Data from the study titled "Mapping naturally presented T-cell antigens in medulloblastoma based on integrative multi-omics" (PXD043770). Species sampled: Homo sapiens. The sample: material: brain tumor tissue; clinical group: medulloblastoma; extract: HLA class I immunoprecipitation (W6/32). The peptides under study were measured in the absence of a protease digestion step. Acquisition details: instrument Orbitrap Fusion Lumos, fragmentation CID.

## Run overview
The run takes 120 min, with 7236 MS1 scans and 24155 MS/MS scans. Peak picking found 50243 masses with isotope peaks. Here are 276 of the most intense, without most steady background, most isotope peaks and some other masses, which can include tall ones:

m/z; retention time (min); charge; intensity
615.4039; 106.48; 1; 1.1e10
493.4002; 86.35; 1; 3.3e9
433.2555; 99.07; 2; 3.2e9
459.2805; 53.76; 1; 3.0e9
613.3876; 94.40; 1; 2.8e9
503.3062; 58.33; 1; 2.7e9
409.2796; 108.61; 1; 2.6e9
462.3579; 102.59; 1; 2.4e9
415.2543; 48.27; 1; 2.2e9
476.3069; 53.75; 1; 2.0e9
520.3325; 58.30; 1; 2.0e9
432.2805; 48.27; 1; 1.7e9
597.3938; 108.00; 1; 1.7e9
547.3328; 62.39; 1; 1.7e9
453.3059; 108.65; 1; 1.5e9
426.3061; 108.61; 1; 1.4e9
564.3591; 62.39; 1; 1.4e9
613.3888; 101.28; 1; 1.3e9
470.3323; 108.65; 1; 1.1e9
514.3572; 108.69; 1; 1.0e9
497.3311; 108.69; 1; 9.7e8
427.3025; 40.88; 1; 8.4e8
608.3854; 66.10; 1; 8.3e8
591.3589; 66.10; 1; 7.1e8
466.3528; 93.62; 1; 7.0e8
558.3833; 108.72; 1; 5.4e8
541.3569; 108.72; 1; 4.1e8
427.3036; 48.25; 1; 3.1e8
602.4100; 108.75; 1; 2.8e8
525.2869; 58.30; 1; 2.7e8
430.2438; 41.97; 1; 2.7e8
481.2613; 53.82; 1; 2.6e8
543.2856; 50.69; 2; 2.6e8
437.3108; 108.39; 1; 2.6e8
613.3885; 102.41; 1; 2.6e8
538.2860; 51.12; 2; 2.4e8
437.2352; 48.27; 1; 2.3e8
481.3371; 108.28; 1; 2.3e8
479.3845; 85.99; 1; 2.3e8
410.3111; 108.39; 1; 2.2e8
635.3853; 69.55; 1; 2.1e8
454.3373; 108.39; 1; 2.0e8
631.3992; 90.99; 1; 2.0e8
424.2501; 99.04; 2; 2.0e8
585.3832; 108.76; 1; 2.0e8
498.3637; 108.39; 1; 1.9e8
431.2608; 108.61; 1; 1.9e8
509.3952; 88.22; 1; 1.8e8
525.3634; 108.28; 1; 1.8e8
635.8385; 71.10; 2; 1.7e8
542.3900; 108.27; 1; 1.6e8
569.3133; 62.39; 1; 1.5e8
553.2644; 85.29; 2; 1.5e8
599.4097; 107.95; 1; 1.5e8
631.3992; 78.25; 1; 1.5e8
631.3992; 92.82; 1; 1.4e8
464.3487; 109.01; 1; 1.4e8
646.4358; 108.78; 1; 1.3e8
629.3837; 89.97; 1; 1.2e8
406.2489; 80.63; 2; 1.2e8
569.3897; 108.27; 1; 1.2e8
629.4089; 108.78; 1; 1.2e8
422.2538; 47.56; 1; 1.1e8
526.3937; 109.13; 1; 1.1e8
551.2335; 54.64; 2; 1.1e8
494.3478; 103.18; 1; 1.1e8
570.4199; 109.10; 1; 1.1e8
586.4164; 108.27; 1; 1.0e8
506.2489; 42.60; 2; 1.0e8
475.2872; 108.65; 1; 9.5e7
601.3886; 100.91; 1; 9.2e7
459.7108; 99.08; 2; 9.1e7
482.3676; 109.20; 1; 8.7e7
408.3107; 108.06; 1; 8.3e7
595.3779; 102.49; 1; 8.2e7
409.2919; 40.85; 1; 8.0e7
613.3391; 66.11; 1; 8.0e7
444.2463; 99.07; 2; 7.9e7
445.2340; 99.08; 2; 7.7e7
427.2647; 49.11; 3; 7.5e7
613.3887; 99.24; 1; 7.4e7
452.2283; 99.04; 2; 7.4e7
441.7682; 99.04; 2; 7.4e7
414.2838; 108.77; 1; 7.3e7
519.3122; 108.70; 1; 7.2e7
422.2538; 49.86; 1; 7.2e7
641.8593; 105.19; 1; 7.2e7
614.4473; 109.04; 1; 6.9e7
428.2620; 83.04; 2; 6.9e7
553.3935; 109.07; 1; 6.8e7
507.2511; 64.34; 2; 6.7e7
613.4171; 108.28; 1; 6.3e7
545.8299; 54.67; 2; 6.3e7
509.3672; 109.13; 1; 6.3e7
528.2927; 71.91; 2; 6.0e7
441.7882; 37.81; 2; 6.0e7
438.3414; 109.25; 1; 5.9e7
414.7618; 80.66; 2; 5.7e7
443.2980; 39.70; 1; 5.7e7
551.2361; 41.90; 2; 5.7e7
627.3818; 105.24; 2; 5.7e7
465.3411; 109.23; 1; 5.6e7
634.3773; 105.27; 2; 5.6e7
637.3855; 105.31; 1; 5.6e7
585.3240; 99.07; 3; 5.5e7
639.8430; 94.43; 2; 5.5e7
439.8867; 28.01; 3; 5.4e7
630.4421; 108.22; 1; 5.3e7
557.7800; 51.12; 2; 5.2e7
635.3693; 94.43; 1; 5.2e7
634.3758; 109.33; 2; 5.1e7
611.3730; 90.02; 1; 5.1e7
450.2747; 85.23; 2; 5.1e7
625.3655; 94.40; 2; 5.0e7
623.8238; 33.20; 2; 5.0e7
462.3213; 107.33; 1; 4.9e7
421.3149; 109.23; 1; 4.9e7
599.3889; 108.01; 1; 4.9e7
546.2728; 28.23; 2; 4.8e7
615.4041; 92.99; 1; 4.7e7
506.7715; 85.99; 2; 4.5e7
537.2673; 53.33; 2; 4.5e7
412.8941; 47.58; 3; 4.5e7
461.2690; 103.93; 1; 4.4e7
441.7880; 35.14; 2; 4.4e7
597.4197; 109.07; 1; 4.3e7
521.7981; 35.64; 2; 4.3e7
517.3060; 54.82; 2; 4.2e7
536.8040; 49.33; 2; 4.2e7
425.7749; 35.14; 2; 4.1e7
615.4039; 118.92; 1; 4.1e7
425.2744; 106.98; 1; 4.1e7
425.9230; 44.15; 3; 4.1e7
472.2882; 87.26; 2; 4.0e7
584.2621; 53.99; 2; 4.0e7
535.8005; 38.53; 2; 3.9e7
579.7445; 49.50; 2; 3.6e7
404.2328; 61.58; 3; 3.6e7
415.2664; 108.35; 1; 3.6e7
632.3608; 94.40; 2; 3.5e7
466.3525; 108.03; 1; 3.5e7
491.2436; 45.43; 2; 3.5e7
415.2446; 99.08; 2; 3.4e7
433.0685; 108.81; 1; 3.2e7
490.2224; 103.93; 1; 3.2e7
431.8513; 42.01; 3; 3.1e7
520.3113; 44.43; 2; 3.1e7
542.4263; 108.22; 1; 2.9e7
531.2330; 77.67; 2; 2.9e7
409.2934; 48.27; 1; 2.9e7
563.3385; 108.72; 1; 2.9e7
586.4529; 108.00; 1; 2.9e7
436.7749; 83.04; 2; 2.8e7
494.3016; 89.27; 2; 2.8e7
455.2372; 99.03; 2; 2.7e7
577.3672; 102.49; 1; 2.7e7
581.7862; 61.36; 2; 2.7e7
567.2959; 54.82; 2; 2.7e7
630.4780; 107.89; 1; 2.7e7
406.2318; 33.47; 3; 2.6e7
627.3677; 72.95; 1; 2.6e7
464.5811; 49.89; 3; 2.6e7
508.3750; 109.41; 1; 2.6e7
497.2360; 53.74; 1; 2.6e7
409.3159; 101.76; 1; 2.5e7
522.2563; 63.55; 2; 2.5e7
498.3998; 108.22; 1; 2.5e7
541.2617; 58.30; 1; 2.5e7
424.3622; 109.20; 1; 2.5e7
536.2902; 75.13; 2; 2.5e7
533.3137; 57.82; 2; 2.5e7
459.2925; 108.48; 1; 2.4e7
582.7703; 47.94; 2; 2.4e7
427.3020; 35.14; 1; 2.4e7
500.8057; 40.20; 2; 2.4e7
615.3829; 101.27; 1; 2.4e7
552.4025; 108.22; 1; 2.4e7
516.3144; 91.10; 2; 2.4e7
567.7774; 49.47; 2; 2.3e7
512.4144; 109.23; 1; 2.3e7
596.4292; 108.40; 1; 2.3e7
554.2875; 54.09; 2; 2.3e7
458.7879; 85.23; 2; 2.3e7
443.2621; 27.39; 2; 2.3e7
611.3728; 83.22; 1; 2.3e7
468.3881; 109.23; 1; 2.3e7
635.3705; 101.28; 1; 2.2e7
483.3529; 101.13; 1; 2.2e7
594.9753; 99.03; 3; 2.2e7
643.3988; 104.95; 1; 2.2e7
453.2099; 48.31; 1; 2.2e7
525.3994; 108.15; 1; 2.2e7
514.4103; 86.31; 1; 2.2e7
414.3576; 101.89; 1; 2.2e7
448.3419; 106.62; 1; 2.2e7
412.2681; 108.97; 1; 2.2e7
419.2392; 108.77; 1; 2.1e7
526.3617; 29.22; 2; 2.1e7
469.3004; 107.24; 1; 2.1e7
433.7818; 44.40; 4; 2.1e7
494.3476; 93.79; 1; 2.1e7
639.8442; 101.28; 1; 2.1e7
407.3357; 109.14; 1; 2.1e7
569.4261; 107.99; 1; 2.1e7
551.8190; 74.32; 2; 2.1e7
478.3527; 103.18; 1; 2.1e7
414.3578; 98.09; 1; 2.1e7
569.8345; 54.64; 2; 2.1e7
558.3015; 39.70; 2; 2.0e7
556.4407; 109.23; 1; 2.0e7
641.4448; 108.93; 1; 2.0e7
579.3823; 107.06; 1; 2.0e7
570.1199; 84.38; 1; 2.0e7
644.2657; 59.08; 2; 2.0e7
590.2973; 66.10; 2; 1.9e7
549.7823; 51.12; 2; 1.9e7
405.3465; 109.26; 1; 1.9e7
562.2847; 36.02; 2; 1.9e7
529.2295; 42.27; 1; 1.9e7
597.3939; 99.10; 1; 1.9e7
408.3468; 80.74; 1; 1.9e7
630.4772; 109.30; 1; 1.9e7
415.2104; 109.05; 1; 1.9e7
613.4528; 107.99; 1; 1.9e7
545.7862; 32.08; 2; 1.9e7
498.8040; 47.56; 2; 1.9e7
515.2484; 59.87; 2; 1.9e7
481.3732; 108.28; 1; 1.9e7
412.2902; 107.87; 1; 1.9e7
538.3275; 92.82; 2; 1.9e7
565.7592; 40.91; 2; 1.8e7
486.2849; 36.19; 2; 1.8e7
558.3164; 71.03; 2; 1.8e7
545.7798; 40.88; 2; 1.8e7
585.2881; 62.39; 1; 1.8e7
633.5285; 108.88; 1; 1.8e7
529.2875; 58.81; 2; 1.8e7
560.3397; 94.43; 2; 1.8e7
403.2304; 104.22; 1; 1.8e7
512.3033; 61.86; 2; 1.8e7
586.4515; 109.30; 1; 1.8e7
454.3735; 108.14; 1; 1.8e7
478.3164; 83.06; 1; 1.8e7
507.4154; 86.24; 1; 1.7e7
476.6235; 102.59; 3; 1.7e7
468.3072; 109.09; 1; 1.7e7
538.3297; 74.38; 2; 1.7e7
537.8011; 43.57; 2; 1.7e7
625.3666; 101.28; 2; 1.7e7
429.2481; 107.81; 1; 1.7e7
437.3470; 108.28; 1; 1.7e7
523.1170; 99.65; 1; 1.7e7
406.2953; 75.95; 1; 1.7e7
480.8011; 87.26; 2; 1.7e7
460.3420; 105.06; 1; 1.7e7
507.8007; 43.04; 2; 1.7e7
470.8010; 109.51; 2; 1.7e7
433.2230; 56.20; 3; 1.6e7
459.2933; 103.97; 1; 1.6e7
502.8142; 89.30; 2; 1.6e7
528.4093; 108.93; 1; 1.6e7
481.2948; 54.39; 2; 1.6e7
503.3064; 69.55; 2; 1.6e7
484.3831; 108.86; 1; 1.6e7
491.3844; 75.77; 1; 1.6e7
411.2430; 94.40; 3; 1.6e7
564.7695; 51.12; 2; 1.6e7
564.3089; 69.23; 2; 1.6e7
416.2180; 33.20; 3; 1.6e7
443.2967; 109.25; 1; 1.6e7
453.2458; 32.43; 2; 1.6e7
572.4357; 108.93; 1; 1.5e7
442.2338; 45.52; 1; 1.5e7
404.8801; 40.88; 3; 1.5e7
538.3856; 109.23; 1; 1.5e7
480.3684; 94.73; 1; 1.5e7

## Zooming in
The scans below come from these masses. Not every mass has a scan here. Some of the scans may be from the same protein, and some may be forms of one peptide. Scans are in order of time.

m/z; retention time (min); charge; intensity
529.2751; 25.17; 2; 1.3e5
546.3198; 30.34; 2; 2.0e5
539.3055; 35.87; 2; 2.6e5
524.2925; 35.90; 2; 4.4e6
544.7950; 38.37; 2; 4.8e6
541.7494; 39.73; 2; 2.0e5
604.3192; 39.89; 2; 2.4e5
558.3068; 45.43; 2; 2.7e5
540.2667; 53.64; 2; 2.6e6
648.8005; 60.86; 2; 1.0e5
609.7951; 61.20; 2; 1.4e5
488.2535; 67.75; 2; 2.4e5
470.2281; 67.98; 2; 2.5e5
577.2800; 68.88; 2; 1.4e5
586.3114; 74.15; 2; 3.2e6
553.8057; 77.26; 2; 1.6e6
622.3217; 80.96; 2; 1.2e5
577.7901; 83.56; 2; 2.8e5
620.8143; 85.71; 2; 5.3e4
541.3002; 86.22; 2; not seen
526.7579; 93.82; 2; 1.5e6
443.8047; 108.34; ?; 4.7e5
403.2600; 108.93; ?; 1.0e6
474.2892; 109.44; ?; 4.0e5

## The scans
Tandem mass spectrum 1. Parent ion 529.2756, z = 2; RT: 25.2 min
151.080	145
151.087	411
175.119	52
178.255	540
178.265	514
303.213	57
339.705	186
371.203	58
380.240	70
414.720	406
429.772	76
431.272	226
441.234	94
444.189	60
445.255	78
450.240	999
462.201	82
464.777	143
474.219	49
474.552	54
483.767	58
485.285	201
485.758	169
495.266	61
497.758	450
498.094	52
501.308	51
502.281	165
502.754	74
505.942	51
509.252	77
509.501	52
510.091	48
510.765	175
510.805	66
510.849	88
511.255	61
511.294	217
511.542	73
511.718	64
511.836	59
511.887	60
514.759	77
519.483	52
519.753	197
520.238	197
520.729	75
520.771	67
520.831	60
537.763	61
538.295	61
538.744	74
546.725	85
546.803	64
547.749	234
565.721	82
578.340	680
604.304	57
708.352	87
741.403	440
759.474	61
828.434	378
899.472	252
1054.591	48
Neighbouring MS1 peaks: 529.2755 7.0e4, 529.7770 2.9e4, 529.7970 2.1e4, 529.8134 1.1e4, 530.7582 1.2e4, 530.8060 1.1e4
Ranked matches:
#1 SAASYFQKR (prob. 99%)
Protein: WD repeat and HMG-box DNA-binding protein 1 (WDHD1, O75717)
Fragment annotation:
| m/z | ion |
|---|---|
| 175.119 | y1 |
| 303.213 | y2 |
| 431.272 | y3 |
| 578.340 | y4 |
| 741.403 | y5 |
| 371.203 | y5++ |
| 828.434 | y6 |
| 414.720 | y6++ |
| 899.472 | y7 |
| 450.240 | y7++ |
| 485.758 | y8++ |
| 441.234 | y7-H2O++ |
| 462.201 | b5-H2O |

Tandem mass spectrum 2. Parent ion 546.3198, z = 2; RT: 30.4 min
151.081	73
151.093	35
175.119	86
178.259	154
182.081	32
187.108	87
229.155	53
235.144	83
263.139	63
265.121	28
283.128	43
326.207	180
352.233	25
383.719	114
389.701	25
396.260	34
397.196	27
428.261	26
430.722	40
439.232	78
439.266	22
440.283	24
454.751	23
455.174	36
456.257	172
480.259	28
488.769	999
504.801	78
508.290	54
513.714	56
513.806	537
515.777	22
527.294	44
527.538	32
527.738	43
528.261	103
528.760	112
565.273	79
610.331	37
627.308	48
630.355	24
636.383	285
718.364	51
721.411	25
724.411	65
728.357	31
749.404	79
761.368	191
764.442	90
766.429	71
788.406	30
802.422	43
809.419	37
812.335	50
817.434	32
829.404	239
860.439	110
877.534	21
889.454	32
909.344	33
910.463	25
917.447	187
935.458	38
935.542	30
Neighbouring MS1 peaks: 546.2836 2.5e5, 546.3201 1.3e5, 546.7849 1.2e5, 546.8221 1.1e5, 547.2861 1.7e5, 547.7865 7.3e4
Ranked matches:
#1 RAVEPGRPPL (prob. 99%)
Protein: E3 ubiquitin-protein ligase RNF187 (RNF187, Q5TA31)
Fragment annotation:
| m/z | ion |
|---|---|
| 229.155 | y2 |
| 326.207 | y3 |
| 636.383 | y6 |
| 935.542 | y9 |
| 456.257 | b4 |
| 610.331 | b6 |
| 766.429 | b7 |
| 383.719 | b7++ |
| 439.232 | b4-NH3 |
| 749.404 | b7-NH3 |
| 428.261 | a4 |

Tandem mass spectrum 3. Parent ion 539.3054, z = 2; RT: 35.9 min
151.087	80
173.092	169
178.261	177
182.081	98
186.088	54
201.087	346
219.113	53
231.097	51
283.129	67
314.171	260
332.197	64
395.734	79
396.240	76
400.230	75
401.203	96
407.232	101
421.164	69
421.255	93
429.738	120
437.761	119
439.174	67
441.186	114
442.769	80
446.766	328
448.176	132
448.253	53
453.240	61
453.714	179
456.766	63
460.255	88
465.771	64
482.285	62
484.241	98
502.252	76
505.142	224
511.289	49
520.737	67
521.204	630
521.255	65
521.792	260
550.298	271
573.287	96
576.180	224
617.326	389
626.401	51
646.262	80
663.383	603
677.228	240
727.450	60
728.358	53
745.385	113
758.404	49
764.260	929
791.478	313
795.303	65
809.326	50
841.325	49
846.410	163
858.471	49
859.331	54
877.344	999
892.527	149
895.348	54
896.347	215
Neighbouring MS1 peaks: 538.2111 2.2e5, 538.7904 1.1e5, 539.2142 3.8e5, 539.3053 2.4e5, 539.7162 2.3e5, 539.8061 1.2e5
Ranked matches:
#1 NATKLERVF (prob. 99%)
Protein: DDB1- and CUL4-associated factor 13 (DCAF13, Q9NV06)
Fragment annotation:
| m/z | ion |
|---|---|
| 421.255 | y3 |
| 550.298 | y4 |
| 663.383 | y5 |
| 332.197 | y5++ |
| 791.478 | y6 |
| 396.240 | y6++ |
| 892.527 | y7 |
| 446.766 | y7++ |
| 482.285 | y8++ |
| 186.088 | b2 |
| 407.232 | b7++ |
| 456.766 | b8++ |
| 437.761 | y7-H2O++ |
| 511.289 | b5-NH3 |
| 448.253 | b8-NH3++ |
Further peaks fit a co-eluting peptide: FAIQPNTTGK (2+), giving b2 219.113, b4 460.255, y6 617.326, y7 745.385, y8 858.471

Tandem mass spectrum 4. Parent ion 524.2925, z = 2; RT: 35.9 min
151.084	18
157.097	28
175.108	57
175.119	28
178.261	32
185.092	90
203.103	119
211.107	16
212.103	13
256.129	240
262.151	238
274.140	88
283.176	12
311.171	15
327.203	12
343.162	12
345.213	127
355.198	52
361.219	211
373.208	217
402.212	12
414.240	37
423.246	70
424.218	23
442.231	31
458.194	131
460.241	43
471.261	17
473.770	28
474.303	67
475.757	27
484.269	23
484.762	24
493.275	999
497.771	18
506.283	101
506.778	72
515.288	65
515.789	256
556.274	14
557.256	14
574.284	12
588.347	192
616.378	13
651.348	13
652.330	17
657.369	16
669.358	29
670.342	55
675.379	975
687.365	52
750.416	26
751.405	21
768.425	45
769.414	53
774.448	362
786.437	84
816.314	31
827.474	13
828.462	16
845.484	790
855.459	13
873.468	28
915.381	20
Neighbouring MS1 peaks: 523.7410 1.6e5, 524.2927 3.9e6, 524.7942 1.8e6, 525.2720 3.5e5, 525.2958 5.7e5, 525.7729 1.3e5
Ranked matches:
#1 TTASAQLISR (prob. 70%)
Fragment annotation:
| m/z | ion |
|---|---|
| 175.119 | y1 |
| 262.151 | y2 |
| 616.378 | y5 |
| 774.448 | y7 |
| 845.484 | y8 |
| 423.246 | y8++ |
| 473.770 | y9++ |
| 203.103 | b2 |
| 274.140 | b3 |
| 786.437 | b8 |
| 873.468 | b9 |
| 827.474 | y8-H2O |
| 828.462 | y8-NH3 |
| 414.240 | y8-H2O++ |
| 185.092 | b2-H2O |
| 256.129 | b3-H2O |
| 343.162 | b4-H2O |
| 768.425 | b8-H2O |
| 769.414 | b8-NH3 |
| 855.459 | b9-H2O |
| 175.108 | a2 |
| 515.288 | precursor-H2O++ |

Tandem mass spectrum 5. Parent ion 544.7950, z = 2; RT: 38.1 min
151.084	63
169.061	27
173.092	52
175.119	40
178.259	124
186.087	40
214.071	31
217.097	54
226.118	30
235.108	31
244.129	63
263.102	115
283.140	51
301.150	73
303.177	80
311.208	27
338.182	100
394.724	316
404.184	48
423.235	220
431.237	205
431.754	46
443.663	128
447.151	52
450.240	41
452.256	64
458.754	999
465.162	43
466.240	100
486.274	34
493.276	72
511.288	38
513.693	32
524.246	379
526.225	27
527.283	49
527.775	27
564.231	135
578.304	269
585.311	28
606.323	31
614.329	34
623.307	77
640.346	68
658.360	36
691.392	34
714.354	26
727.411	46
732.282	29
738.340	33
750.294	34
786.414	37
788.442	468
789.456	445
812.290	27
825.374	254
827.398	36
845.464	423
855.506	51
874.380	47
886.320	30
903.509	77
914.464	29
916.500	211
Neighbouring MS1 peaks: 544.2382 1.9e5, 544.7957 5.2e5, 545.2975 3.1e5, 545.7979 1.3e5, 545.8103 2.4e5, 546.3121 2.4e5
Ranked matches:
#1 TAAGPLFQQR (prob. 99%)
Protein: Polyglutamine-binding protein 1 (PQBP1, O60828)
Fragment annotation:
| m/z | ion |
|---|---|
| 175.119 | y1 |
| 303.177 | y2 |
| 431.237 | y3 |
| 578.304 | y4 |
| 691.392 | y5 |
| 788.442 | y6 |
| 394.724 | y6++ |
| 845.464 | y7 |
| 423.235 | y7++ |
| 916.500 | y8 |
| 458.754 | y8++ |
| 173.092 | b2 |
| 244.129 | b3 |
| 301.150 | b4 |
| 511.288 | b6 |
| 658.360 | b7 |
| 786.414 | b8 |
| 450.240 | y8-NH3++ |
| 226.118 | b3-H2O |
| 283.140 | b4-H2O |
| 493.276 | b6-H2O |
| 640.346 | b7-H2O |
| 486.274 | int PLFQ |
| 614.329 | int PLFQQ |

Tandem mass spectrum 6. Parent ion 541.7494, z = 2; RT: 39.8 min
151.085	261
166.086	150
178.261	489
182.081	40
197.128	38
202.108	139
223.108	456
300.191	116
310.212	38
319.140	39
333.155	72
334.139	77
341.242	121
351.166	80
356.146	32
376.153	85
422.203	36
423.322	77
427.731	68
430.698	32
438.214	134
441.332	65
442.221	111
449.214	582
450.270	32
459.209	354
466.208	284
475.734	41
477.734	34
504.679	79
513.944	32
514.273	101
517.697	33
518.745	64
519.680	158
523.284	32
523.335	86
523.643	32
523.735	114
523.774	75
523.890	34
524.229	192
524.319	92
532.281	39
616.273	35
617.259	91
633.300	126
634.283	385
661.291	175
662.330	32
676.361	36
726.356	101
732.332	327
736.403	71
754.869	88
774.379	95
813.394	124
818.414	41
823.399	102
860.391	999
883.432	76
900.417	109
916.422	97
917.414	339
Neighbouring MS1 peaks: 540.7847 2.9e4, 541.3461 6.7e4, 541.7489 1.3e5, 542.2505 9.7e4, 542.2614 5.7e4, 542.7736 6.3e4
Ranked matches:
#1 REYPDAQGF (prob. 99%)
Protein: Bromodomain-containing protein 3 (BRD3, Q15059)
Fragment annotation:
| m/z | ion |
|---|---|
| 166.086 | y1 |
| 223.108 | y2 |
| 351.166 | y3 |
| 422.203 | y4 |
| 634.283 | y6 |
| 449.214 | b3 |
| 661.291 | b5 |
| 732.332 | b6 |
| 860.391 | b7 |
| 430.698 | b7++ |
| 917.414 | b8 |
| 459.209 | b8++ |
| 333.155 | y3-H2O |
| 334.139 | y3-NH3 |
| 616.273 | y6-H2O |
| 617.259 | y6-NH3 |
| 633.300 | a5 |
| 376.153 | int YPD |

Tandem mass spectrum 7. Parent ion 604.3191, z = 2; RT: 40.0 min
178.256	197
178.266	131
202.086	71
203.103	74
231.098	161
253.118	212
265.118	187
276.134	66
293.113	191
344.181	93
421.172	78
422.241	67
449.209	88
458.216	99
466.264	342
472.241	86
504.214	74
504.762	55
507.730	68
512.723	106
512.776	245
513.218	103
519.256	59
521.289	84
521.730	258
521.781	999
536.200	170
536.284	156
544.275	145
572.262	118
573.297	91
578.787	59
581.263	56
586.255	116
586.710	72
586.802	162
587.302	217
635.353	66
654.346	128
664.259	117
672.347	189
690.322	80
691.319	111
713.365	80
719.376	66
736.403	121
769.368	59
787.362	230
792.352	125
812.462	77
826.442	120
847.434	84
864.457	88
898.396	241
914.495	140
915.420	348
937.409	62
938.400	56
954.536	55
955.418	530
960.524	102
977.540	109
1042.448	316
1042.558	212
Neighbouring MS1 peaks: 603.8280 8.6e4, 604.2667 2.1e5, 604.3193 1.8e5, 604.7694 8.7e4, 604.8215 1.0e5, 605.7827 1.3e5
Ranked matches:
#1 TEIQTVNKQF (prob. 99%)
Protein: Aspartate--tRNA ligase, cytoplasmic (DARS1, P14868)
Fragment annotation:
| m/z | ion |
|---|---|
| 422.241 | y3 |
| 536.284 | y4 |
| 635.353 | y5 |
| 736.403 | y6 |
| 864.457 | y7 |
| 977.540 | y8 |
| 231.098 | b2 |
| 344.181 | b3 |
| 472.241 | b4 |
| 573.297 | b5 |
| 914.495 | b8 |
| 1042.558 | b9 |
| 521.781 | b9++ |
| 276.134 | y2-H2O |
| 519.256 | y4-NH3 |
| 719.376 | y6-NH3 |
| 847.434 | y7-NH3 |
| 960.524 | y8-NH3 |
| 654.346 | b6-H2O |
| 769.368 | b7-NH3 |
| 512.776 | b9-H2O++ |
| 203.103 | a2 |
Further peaks fit a co-eluting peptide: YEQDQKYSF (2+), giving y2 253.118, b2 293.113, b3 421.172, b4 536.200, y4 544.275, b5 664.259, y6 787.362, b6 792.352, y7 915.420, b7 955.418, b8 1042.448

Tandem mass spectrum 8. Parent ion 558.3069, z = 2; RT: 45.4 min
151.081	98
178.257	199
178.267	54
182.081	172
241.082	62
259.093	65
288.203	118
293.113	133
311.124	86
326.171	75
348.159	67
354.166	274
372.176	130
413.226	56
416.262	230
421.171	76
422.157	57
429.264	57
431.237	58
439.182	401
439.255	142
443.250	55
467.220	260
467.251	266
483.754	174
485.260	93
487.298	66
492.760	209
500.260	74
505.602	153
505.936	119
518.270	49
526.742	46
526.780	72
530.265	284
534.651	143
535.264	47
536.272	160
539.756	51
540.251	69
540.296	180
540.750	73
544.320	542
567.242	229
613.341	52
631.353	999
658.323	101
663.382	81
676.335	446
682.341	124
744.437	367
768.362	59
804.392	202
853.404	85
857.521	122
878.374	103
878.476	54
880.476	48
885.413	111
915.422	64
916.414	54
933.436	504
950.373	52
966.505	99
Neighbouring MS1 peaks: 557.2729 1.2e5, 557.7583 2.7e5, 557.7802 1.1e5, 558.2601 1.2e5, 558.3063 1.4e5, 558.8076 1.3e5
Ranked matches:
#1 EEILSGAQRI (prob. 99%)
Protein: Aspartate--tRNA ligase, cytoplasmic (DARS1, P14868)
Fragment annotation:
| m/z | ion |
|---|---|
| 288.203 | y2 |
| 416.262 | y3 |
| 487.298 | y4 |
| 544.320 | y5 |
| 631.353 | y6 |
| 744.437 | y7 |
| 857.521 | y8 |
| 429.264 | y8++ |
| 259.093 | b2 |
| 372.176 | b3 |
| 485.260 | b4 |
| 492.760 | b9++ |
| 613.341 | y6-H2O |
| 241.082 | b2-H2O |
| 354.166 | b3-H2O |
| 467.251 | b4-H2O |
| 682.341 | b7-H2O |
| 966.505 | b9-H2O |
| 483.754 | b9-H2O++ |
| 413.226 | int GAQR |
| 443.250 | int EILS |
Further peaks fit a co-eluting peptide: VM[Oxidation]TSLQQEY (2+), giving y1 182.081, y2 311.124, b3 348.159, y3 439.182, y4 567.242, b6 676.335, b7 804.392, b8 933.436

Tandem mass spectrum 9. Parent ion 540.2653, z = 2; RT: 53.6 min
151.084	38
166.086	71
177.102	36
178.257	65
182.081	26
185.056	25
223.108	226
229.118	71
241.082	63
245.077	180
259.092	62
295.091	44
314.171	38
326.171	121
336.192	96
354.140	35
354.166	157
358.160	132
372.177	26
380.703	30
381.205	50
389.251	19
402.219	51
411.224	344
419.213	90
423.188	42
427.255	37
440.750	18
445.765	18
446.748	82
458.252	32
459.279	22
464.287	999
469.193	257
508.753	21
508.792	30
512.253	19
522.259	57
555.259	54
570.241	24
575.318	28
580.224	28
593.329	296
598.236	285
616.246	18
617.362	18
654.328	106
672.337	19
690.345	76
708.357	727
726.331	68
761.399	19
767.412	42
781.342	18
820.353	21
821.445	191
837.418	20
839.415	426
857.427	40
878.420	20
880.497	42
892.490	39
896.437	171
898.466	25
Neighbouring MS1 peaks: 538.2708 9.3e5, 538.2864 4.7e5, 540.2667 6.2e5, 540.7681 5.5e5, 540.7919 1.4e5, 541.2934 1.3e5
Ranked matches:
#1 EEIDEKIGF (prob. 99%)
Protein: Myb/SANT-like DNA-binding domain-containing protein 4 (MSANTD4, Q8NCY6)
Fragment annotation:
| m/z | ion |
|---|---|
| 166.086 | y1 |
| 223.108 | y2 |
| 336.192 | y3 |
| 464.287 | y4 |
| 593.329 | y5 |
| 708.357 | y6 |
| 821.445 | y7 |
| 411.224 | y7++ |
| 259.092 | b2 |
| 372.177 | b3 |
| 616.246 | b5 |
| 857.427 | b7 |
| 575.318 | y5-H2O |
| 690.345 | y6-H2O |
| 402.219 | y7-H2O++ |
| 241.082 | b2-H2O |
| 354.166 | b3-H2O |
| 469.193 | b4-H2O |
| 598.236 | b5-H2O |
| 726.331 | b6-H2O |
| 839.415 | b7-H2O |
| 896.437 | b8-H2O |
| 229.118 | int ID |
| 245.077 | int DE |
| 358.160 | int EID |

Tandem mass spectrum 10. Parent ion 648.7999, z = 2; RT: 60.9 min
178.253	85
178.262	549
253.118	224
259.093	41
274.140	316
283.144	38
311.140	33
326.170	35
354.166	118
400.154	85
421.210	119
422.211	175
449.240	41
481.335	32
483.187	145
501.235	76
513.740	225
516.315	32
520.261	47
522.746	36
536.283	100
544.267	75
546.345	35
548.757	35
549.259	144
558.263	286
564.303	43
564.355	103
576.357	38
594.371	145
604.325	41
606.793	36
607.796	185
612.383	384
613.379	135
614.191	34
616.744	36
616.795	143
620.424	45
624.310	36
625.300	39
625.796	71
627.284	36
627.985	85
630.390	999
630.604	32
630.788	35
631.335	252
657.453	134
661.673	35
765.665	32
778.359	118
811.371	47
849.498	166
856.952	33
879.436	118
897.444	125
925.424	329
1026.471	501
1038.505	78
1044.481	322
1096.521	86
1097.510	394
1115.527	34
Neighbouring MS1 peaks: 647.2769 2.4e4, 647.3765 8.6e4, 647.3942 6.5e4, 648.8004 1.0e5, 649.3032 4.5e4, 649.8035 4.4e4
Ranked matches:
#1 EEIFQHLM[Oxidation]AY (prob. 99%)
Protein: Interferon-induced GTP-binding protein Mx1 (MX1, P20591)
Fragment annotation:
| m/z | ion |
|---|---|
| 253.118 | y2 |
| 400.154 | y3 |
| 778.359 | y6 |
| 925.424 | y7 |
| 1038.505 | y8 |
| 259.093 | b2 |
| 897.444 | b7 |
| 1044.481 | b8 |
| 522.746 | b8++ |
| 1115.527 | b9 |
| 558.263 | b9++ |
| 449.240 | y4-CH4SO |
| 354.166 | b3-H2O |
| 501.235 | b4-H2O |
| 879.436 | b7-H2O |
| 1026.471 | b8-H2O |
| 513.740 | b8-H2O++ |
| 1097.510 | b9-H2O |
| 549.259 | b9-H2O++ |

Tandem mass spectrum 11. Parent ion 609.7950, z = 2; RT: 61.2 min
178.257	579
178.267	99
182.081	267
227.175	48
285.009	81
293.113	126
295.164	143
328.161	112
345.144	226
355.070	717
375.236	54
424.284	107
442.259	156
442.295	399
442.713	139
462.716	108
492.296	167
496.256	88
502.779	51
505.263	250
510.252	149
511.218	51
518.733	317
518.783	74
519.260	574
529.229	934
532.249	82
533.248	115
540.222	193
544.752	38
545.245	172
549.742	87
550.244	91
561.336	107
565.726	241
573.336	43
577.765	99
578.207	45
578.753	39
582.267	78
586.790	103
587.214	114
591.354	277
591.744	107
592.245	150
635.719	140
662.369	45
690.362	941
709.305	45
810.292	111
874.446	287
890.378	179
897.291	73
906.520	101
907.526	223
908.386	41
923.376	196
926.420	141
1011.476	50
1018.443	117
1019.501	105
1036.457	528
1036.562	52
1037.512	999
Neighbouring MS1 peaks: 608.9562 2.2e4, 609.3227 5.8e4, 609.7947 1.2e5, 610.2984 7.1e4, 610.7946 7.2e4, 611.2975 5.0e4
Ranked matches:
#1 YLHYLPSYY (prob. 90%)
Protein: m7GpppX diphosphatase (DCPS, Q96C86)
Fragment annotation:
| m/z | ion |
|---|---|
| 182.081 | y1 |
| 345.144 | y2 |
| 529.229 | y4 |
| 690.362 | b5 |
| 874.446 | b7 |
| 1037.512 | b8 |
| 519.260 | b8++ |
| 511.218 | y4-H2O |
| 462.716 | y7-H2O++ |
| 1019.501 | b8-H2O |
| 510.252 | b8-H2O++ |
| 662.369 | a5 |

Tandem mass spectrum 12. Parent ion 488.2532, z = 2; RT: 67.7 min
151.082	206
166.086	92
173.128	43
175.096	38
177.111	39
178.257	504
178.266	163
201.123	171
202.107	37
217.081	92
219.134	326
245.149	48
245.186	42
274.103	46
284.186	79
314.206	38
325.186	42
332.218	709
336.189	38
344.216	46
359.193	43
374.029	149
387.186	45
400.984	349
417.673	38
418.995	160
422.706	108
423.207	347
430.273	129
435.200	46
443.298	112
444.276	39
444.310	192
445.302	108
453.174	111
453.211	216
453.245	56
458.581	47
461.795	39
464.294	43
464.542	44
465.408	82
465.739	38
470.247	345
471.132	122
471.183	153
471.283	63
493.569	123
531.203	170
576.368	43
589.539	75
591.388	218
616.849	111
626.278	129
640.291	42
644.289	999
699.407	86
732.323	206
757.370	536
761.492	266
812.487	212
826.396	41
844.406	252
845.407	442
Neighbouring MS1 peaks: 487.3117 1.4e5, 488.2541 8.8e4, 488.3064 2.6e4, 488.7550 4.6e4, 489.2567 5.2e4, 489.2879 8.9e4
Ranked matches:
#1 AEQDSILSL (prob. 90%)
#2 ADSLQELSL (prob. 10%)
More than one peptide fits the precursor and some of the fragments.
Protein: Cerebral cavernous malformations 2 protein-like (CCM2L, Q9NUG4)
Fragment annotation (best match):
| m/z | ion |
|---|---|
| 219.134 | y2 |
| 332.218 | y3 |
| 445.302 | y4 |
| 531.203 | b5 |
| 644.289 | b6 |
| 757.370 | b7 |
| 844.406 | b8 |
| 201.123 | y2-H2O |
| 314.206 | y3-H2O |
| 626.278 | b6-H2O |
| 826.396 | b8-H2O |

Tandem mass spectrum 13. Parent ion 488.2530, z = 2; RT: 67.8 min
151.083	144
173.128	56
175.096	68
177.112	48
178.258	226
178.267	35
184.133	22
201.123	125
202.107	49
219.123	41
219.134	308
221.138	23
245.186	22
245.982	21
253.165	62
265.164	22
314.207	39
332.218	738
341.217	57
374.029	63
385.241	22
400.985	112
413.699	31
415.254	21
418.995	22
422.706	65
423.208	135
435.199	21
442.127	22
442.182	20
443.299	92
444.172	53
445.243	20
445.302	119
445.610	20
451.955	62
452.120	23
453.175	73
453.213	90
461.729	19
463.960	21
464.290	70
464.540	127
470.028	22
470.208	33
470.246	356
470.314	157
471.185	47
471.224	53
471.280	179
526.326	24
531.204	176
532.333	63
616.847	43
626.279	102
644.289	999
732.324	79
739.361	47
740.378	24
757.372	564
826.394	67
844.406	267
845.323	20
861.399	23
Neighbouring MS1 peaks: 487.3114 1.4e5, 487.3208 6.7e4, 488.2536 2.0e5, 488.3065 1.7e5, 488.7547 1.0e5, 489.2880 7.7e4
Same precursor as scan 12 and at about the same time. The peaks in common include that scan's b5, b6, b7, b8, y2, y3 and y4.
Ranked matches:
#1 AEQDSILSL (prob. 99%)
Protein: Cerebral cavernous malformations 2 protein-like (CCM2L, Q9NUG4)
Fragment annotation:
| m/z | ion |
|---|---|
| 219.134 | y2 |
| 332.218 | y3 |
| 445.302 | y4 |
| 532.333 | y5 |
| 444.172 | b4 |
| 531.204 | b5 |
| 644.289 | b6 |
| 757.372 | b7 |
| 844.406 | b8 |
| 201.123 | y2-H2O |
| 314.207 | y3-H2O |
| 626.279 | b6-H2O |
| 739.361 | b7-H2O |
| 826.394 | b8-H2O |

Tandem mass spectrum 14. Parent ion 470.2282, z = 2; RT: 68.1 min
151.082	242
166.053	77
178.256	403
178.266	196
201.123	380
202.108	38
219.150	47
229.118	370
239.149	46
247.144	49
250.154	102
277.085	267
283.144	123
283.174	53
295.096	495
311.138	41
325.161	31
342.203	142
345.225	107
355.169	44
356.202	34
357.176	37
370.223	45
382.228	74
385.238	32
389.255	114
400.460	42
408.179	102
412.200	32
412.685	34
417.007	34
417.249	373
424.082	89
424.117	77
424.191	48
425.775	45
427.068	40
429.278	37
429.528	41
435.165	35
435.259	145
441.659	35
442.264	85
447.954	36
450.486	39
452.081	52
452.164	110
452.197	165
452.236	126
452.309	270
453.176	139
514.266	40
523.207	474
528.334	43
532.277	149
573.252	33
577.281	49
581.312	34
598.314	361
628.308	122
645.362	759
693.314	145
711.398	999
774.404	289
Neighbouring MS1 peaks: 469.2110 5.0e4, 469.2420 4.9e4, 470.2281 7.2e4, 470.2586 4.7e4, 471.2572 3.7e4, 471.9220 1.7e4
Ranked matches:
#1 FVGLDIEM[Oxidation] (prob. 99%)
Protein: Aspartate--tRNA ligase, cytoplasmic (DARS1, P14868)
Fragment annotation:
| m/z | ion |
|---|---|
| 166.053 | y1 |
| 295.096 | y2 |
| 408.179 | y3 |
| 523.207 | y4 |
| 693.314 | y6 |
| 247.144 | b2 |
| 417.249 | b4 |
| 532.277 | b5 |
| 645.362 | b6 |
| 774.404 | b7 |
| 277.085 | y2-H2O |
| 514.266 | b5-H2O |
| 219.150 | a2 |
| 389.255 | a4 |
| 342.203 | int LDI |

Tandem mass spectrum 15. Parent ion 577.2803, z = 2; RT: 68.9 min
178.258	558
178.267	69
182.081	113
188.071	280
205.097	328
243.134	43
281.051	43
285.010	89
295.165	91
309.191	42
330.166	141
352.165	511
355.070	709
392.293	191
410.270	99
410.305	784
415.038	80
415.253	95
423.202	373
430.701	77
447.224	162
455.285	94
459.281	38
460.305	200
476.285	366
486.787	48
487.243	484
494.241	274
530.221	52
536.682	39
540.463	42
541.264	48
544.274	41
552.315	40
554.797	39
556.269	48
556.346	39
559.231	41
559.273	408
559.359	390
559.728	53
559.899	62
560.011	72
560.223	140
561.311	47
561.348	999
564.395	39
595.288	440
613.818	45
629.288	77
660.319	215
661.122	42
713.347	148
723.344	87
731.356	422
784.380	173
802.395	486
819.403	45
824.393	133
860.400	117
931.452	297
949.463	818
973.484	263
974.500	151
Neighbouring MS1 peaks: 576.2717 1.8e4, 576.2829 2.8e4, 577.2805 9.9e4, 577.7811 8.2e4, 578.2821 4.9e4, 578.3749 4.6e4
Ranked matches:
#1 TEVTQTAAFW (prob. 99%)
Protein: RCC1 and BTB domain-containing protein 1 (RCBTB1, Q8NDN9)
Fragment annotation:
| m/z | ion |
|---|---|
| 205.097 | y1 |
| 352.165 | y2 |
| 423.202 | y3 |
| 494.241 | y4 |
| 595.288 | y5 |
| 723.344 | y6 |
| 824.393 | y7 |
| 330.166 | b3 |
| 559.273 | b5 |
| 660.319 | b6 |
| 731.356 | b7 |
| 802.395 | b8 |
| 949.463 | b9 |
| 541.264 | b5-H2O |
| 713.347 | b7-H2O |
| 784.380 | b8-H2O |
| 931.452 | b9-H2O |

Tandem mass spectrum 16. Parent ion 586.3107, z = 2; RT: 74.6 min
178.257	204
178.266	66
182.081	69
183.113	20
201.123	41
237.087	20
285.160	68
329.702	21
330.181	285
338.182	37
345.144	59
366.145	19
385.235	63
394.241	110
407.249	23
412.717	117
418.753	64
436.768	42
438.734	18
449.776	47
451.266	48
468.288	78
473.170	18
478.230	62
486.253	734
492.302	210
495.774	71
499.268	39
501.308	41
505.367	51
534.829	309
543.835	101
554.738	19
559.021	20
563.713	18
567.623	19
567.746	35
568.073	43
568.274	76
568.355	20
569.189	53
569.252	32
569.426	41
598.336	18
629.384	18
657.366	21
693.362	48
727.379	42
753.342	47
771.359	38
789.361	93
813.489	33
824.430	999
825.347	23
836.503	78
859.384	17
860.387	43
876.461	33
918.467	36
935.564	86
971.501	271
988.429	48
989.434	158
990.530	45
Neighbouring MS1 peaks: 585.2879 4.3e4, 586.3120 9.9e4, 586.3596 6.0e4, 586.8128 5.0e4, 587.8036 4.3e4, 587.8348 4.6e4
Ranked matches:
#1 VTFPEFLRY (prob. 99%)
Protein: Carbohydrate sulfotransferase 14 (CHST14, Q8NCH0)
Fragment annotation:
| m/z | ion |
|---|---|
| 182.081 | y1 |
| 338.182 | y2 |
| 451.266 | y3 |
| 598.336 | y4 |
| 727.379 | y5 |
| 824.430 | y6 |
| 412.717 | y6++ |
| 971.501 | y7 |
| 486.253 | y7++ |
| 201.123 | b2 |
| 495.774 | b8++ |
| 183.113 | b2-H2O |
| 330.181 | b3-H2O |

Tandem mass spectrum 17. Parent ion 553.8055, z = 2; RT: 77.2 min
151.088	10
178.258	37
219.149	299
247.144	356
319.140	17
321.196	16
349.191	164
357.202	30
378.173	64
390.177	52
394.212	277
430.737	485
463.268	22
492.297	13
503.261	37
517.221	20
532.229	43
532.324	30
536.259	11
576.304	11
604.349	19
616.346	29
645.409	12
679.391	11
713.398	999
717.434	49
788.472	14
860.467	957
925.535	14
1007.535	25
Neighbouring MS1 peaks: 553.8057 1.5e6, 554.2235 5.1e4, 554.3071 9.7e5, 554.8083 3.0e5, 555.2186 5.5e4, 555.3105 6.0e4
Ranked matches:
#1 VFFPLIAHY (prob. 99%)
Protein: Exostosin-like 3 (EXTL3, O43909)
Fragment annotation:
| m/z | ion |
|---|---|
| 319.140 | y2 |
| 390.177 | y3 |
| 503.261 | y4 |
| 616.346 | y5 |
| 713.398 | y6 |
| 357.202 | y6++ |
| 860.467 | y7 |
| 430.737 | y7++ |
| 1007.535 | y8 |
| 247.144 | b2 |
| 394.212 | b3 |
| 604.349 | b5 |
| 717.434 | b6 |
| 788.472 | b7 |
| 925.535 | b8 |
| 463.268 | b8++ |
| 219.149 | a2 |
| 532.324 | int PLIAH |

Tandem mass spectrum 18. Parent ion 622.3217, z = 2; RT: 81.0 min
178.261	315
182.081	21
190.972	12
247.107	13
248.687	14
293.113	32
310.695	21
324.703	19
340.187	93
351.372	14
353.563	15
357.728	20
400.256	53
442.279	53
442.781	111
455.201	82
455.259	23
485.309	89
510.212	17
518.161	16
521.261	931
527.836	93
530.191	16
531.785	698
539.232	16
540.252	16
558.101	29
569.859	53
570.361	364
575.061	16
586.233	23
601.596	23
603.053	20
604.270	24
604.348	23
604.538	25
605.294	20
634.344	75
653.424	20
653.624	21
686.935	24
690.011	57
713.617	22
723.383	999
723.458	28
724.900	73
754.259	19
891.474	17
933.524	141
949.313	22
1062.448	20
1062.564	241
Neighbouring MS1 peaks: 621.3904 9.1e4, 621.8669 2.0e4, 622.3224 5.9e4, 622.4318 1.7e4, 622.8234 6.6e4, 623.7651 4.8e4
Ranked matches:
#1 HFPDILPLEY (prob. 90%)
Protein: Alpha-tocopherol transfer protein (TTPA, P49638)
Fragment annotation:
| m/z | ion |
|---|---|
| 182.081 | y1 |
| 521.261 | y4 |
| 634.344 | y5 |
| 723.383 | b6 |
| 933.524 | b8 |
| 1062.564 | b9 |
| 531.785 | b9++ |
| 293.113 | y2-H2O |
| 340.187 | int PLE |

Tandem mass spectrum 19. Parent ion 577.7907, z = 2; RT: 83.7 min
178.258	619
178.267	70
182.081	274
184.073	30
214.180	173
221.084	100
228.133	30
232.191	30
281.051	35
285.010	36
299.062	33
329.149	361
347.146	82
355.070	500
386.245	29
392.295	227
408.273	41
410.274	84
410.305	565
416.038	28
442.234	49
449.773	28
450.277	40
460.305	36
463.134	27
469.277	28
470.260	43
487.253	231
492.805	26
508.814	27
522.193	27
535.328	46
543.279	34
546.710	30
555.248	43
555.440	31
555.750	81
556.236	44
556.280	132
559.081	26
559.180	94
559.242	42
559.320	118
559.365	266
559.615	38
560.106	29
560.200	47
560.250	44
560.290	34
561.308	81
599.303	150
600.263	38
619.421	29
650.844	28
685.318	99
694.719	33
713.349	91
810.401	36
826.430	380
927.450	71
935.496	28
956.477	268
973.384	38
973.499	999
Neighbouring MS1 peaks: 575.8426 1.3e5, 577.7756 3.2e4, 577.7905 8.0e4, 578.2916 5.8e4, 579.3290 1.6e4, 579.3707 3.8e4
Ranked matches:
#1 NILEENLFY (prob. 99%)
Protein: Sterile alpha motif domain-containing protein 9-like (SAMD9L, Q8IVG5)
Fragment annotation:
| m/z | ion |
|---|---|
| 182.081 | y1 |
| 329.149 | y2 |
| 442.234 | y3 |
| 556.280 | y4 |
| 685.318 | y5 |
| 927.450 | y7 |
| 228.133 | b2 |
| 470.260 | b4 |
| 599.303 | b5 |
| 713.349 | b6 |
| 826.430 | b7 |
| 973.499 | b8 |
| 956.477 | b8-NH3 |

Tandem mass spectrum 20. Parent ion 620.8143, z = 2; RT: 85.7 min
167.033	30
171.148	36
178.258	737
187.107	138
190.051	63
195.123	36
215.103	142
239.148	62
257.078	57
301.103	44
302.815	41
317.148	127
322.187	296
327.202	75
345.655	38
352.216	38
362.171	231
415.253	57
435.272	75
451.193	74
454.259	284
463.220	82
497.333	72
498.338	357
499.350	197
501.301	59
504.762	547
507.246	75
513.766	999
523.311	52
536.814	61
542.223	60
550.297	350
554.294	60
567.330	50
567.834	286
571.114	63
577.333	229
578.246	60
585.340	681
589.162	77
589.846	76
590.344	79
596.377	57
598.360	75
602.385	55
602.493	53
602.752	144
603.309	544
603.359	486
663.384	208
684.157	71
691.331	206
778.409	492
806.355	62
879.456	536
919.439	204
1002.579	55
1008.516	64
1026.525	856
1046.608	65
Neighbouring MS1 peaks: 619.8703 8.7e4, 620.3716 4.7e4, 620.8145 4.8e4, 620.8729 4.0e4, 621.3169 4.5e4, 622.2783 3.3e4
Ranked matches:
#1 DVFTDIDIFR (prob. 99%)
Protein: Protein FAM83D (FAM83D, Q9H4H8)
Fragment annotation:
| m/z | ion |
|---|---|
| 322.187 | y2 |
| 435.272 | y3 |
| 550.297 | y4 |
| 663.384 | y5 |
| 778.409 | y6 |
| 879.456 | y7 |
| 1026.525 | y8 |
| 513.766 | y8++ |
| 215.103 | b2 |
| 362.171 | b3 |
| 463.220 | b4 |
| 578.246 | b5 |
| 691.331 | b6 |
| 806.355 | b7 |
| 919.439 | b8 |
| 1008.516 | y8-H2O |
| 504.762 | y8-H2O++ |
| 554.294 | y9-H2O++ |
| 187.107 | a2 |

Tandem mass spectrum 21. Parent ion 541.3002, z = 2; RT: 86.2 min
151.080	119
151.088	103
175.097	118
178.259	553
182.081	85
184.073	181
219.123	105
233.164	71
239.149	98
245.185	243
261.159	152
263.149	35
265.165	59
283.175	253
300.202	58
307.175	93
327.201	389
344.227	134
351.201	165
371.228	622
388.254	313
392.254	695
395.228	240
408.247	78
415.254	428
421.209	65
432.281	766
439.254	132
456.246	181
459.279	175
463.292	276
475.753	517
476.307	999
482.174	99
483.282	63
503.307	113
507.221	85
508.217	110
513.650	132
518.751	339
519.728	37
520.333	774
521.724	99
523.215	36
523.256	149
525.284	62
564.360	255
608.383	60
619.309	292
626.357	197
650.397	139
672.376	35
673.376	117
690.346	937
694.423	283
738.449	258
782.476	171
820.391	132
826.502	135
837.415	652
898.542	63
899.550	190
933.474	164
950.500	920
Ranked matches:
#1 IVNEYAFLL (prob. 99%)
Protein: Sterile alpha motif domain-containing protein 9-like (SAMD9L, Q8IVG5)
Fragment annotation:
| m/z | ion |
|---|---|
| 245.185 | y2 |
| 392.254 | y3 |
| 463.292 | y4 |
| 626.357 | y5 |
| 327.201 | b3 |
| 456.246 | b4 |
| 619.309 | b5 |
| 690.346 | b6 |
| 837.415 | b7 |
| 950.500 | b8 |
| 820.391 | b7-NH3 |
| 933.474 | b8-NH3 |

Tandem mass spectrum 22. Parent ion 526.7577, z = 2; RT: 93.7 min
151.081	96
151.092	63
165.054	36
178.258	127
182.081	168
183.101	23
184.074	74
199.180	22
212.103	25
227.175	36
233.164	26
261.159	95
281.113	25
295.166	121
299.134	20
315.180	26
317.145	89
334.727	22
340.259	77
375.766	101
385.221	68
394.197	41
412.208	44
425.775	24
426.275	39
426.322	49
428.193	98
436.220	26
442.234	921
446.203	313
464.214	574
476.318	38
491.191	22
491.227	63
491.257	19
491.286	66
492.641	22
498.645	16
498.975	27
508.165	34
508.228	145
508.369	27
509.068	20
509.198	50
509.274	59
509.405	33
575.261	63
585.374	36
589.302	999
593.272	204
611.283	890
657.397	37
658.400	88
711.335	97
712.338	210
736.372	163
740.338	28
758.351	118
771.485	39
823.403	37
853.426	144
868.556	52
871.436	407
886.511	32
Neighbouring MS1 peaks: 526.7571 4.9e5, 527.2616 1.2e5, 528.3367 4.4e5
Ranked matches:
#1 GTASFFFLY (prob. 99%)
Protein: Myelin proteolipid protein (PLP1, P60201)
Fragment annotation:
| m/z | ion |
|---|---|
| 182.081 | y1 |
| 295.166 | y2 |
| 442.234 | y3 |
| 589.302 | y4 |
| 736.372 | y5 |
| 823.403 | y6 |
| 317.145 | b4 |
| 464.214 | b5 |
| 611.283 | b6 |
| 758.351 | b7 |
| 871.436 | b8 |
| 212.103 | b3-H2O |
| 299.134 | b4-H2O |
| 446.203 | b5-H2O |
| 593.272 | b6-H2O |
| 740.338 | b7-H2O |
| 853.426 | b8-H2O |
| 436.220 | a5 |
| 233.164 | int FL-CO |
| 261.159 | int FL |
Further peaks fit a co-eluting peptide: LILPGYIDF (2+), giving b2 227.175, y2 281.113, b3 340.259, y3 394.197, b6 657.397, y6 711.335

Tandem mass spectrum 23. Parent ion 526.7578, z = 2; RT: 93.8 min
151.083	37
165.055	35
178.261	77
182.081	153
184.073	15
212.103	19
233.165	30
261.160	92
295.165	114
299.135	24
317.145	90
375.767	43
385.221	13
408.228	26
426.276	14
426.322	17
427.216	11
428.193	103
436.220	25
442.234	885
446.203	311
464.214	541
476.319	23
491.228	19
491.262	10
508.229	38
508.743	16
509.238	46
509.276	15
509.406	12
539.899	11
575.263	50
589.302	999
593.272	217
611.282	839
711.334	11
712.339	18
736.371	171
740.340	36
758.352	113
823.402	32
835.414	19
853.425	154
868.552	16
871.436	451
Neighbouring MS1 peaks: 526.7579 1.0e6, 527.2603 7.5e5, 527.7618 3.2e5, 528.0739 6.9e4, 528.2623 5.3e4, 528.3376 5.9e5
The same precursor as scan 22 and at about the same time. Shared peaks include that scan's b7, b8, y1, y2, y3, y4, y5 and y6.
Ranked matches:
#1 GTASFFFLY (prob. 99%)
Protein: Myelin proteolipid protein (PLP1, P60201)
Fragment annotation:
| m/z | ion |
|---|---|
| 182.081 | y1 |
| 295.165 | y2 |
| 442.234 | y3 |
| 589.302 | y4 |
| 736.371 | y5 |
| 823.402 | y6 |
| 317.145 | b4 |
| 464.214 | b5 |
| 611.282 | b6 |
| 758.352 | b7 |
| 871.436 | b8 |
| 212.103 | b3-H2O |
| 299.135 | b4-H2O |
| 446.203 | b5-H2O |
| 593.272 | b6-H2O |
| 740.340 | b7-H2O |
| 853.425 | b8-H2O |
| 436.220 | a5 |
| 233.165 | int FL-CO |
| 261.160 | int FL |
| 408.228 | int FFL |

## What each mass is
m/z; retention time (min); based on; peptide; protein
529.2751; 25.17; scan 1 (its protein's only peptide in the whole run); SAASYFQKR; WDHD1 (rests on one peptide)
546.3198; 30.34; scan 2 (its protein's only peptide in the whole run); RAVEPGRPPL; RNF187 (rests on one peptide)
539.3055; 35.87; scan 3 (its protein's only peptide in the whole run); NATKLERVF; DCAF13 (rests on one peptide)
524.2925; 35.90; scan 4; TTASAQLISR (uncertain); -
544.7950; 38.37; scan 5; TAAGPLFQQR; PQBP1
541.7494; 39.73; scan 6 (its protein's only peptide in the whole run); REYPDAQGF; BRD3 (rests on one peptide)
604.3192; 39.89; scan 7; TEIQTVNKQF; DARS1
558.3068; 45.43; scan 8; EEILSGAQRI; DARS1
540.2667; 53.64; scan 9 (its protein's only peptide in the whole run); EEIDEKIGF; MSANTD4 (rests on one peptide)
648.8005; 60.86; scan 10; EEIFQHLM[Oxidation]AY; MX1
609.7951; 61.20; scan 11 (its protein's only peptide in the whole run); YLHYLPSYY; DCPS (rests on one peptide)
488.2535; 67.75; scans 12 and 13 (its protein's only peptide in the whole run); AEQDSILSL; CCM2L (rests on one peptide)
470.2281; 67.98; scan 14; FVGLDIEM[Oxidation]; DARS1
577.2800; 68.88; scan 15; TEVTQTAAFW; RCBTB1
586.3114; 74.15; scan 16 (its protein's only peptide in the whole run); VTFPEFLRY; CHST14 (rests on one peptide)
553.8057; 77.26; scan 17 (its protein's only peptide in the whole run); VFFPLIAHY; EXTL3 (rests on one peptide)
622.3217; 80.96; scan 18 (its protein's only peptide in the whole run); HFPDILPLEY; TTPA (rests on one peptide)
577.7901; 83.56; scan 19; NILEENLFY; SAMD9L
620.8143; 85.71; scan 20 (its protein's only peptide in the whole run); DVFTDIDIFR; FAM83D (rests on one peptide)
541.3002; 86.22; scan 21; IVNEYAFLL; SAMD9L
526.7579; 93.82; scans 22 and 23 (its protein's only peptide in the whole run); GTASFFFLY; PLP1 (rests on one peptide)
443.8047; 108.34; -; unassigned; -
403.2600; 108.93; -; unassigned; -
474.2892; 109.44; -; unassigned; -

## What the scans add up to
- Scans 7, 8 and 14: 3 peptides of Aspartate--tRNA ligase, cytoplasmic (DARS1, P14868). These scans cover residues 286-293, 323-332 and 423-432 of its 501 residues.
- Scans 19 and 21: 2 peptides of Sterile alpha motif domain-containing protein 9-like (SAMD9L, Q8IVG5). These scans cover residues 1014-1022 and 1360-1368 of its 1584 residues.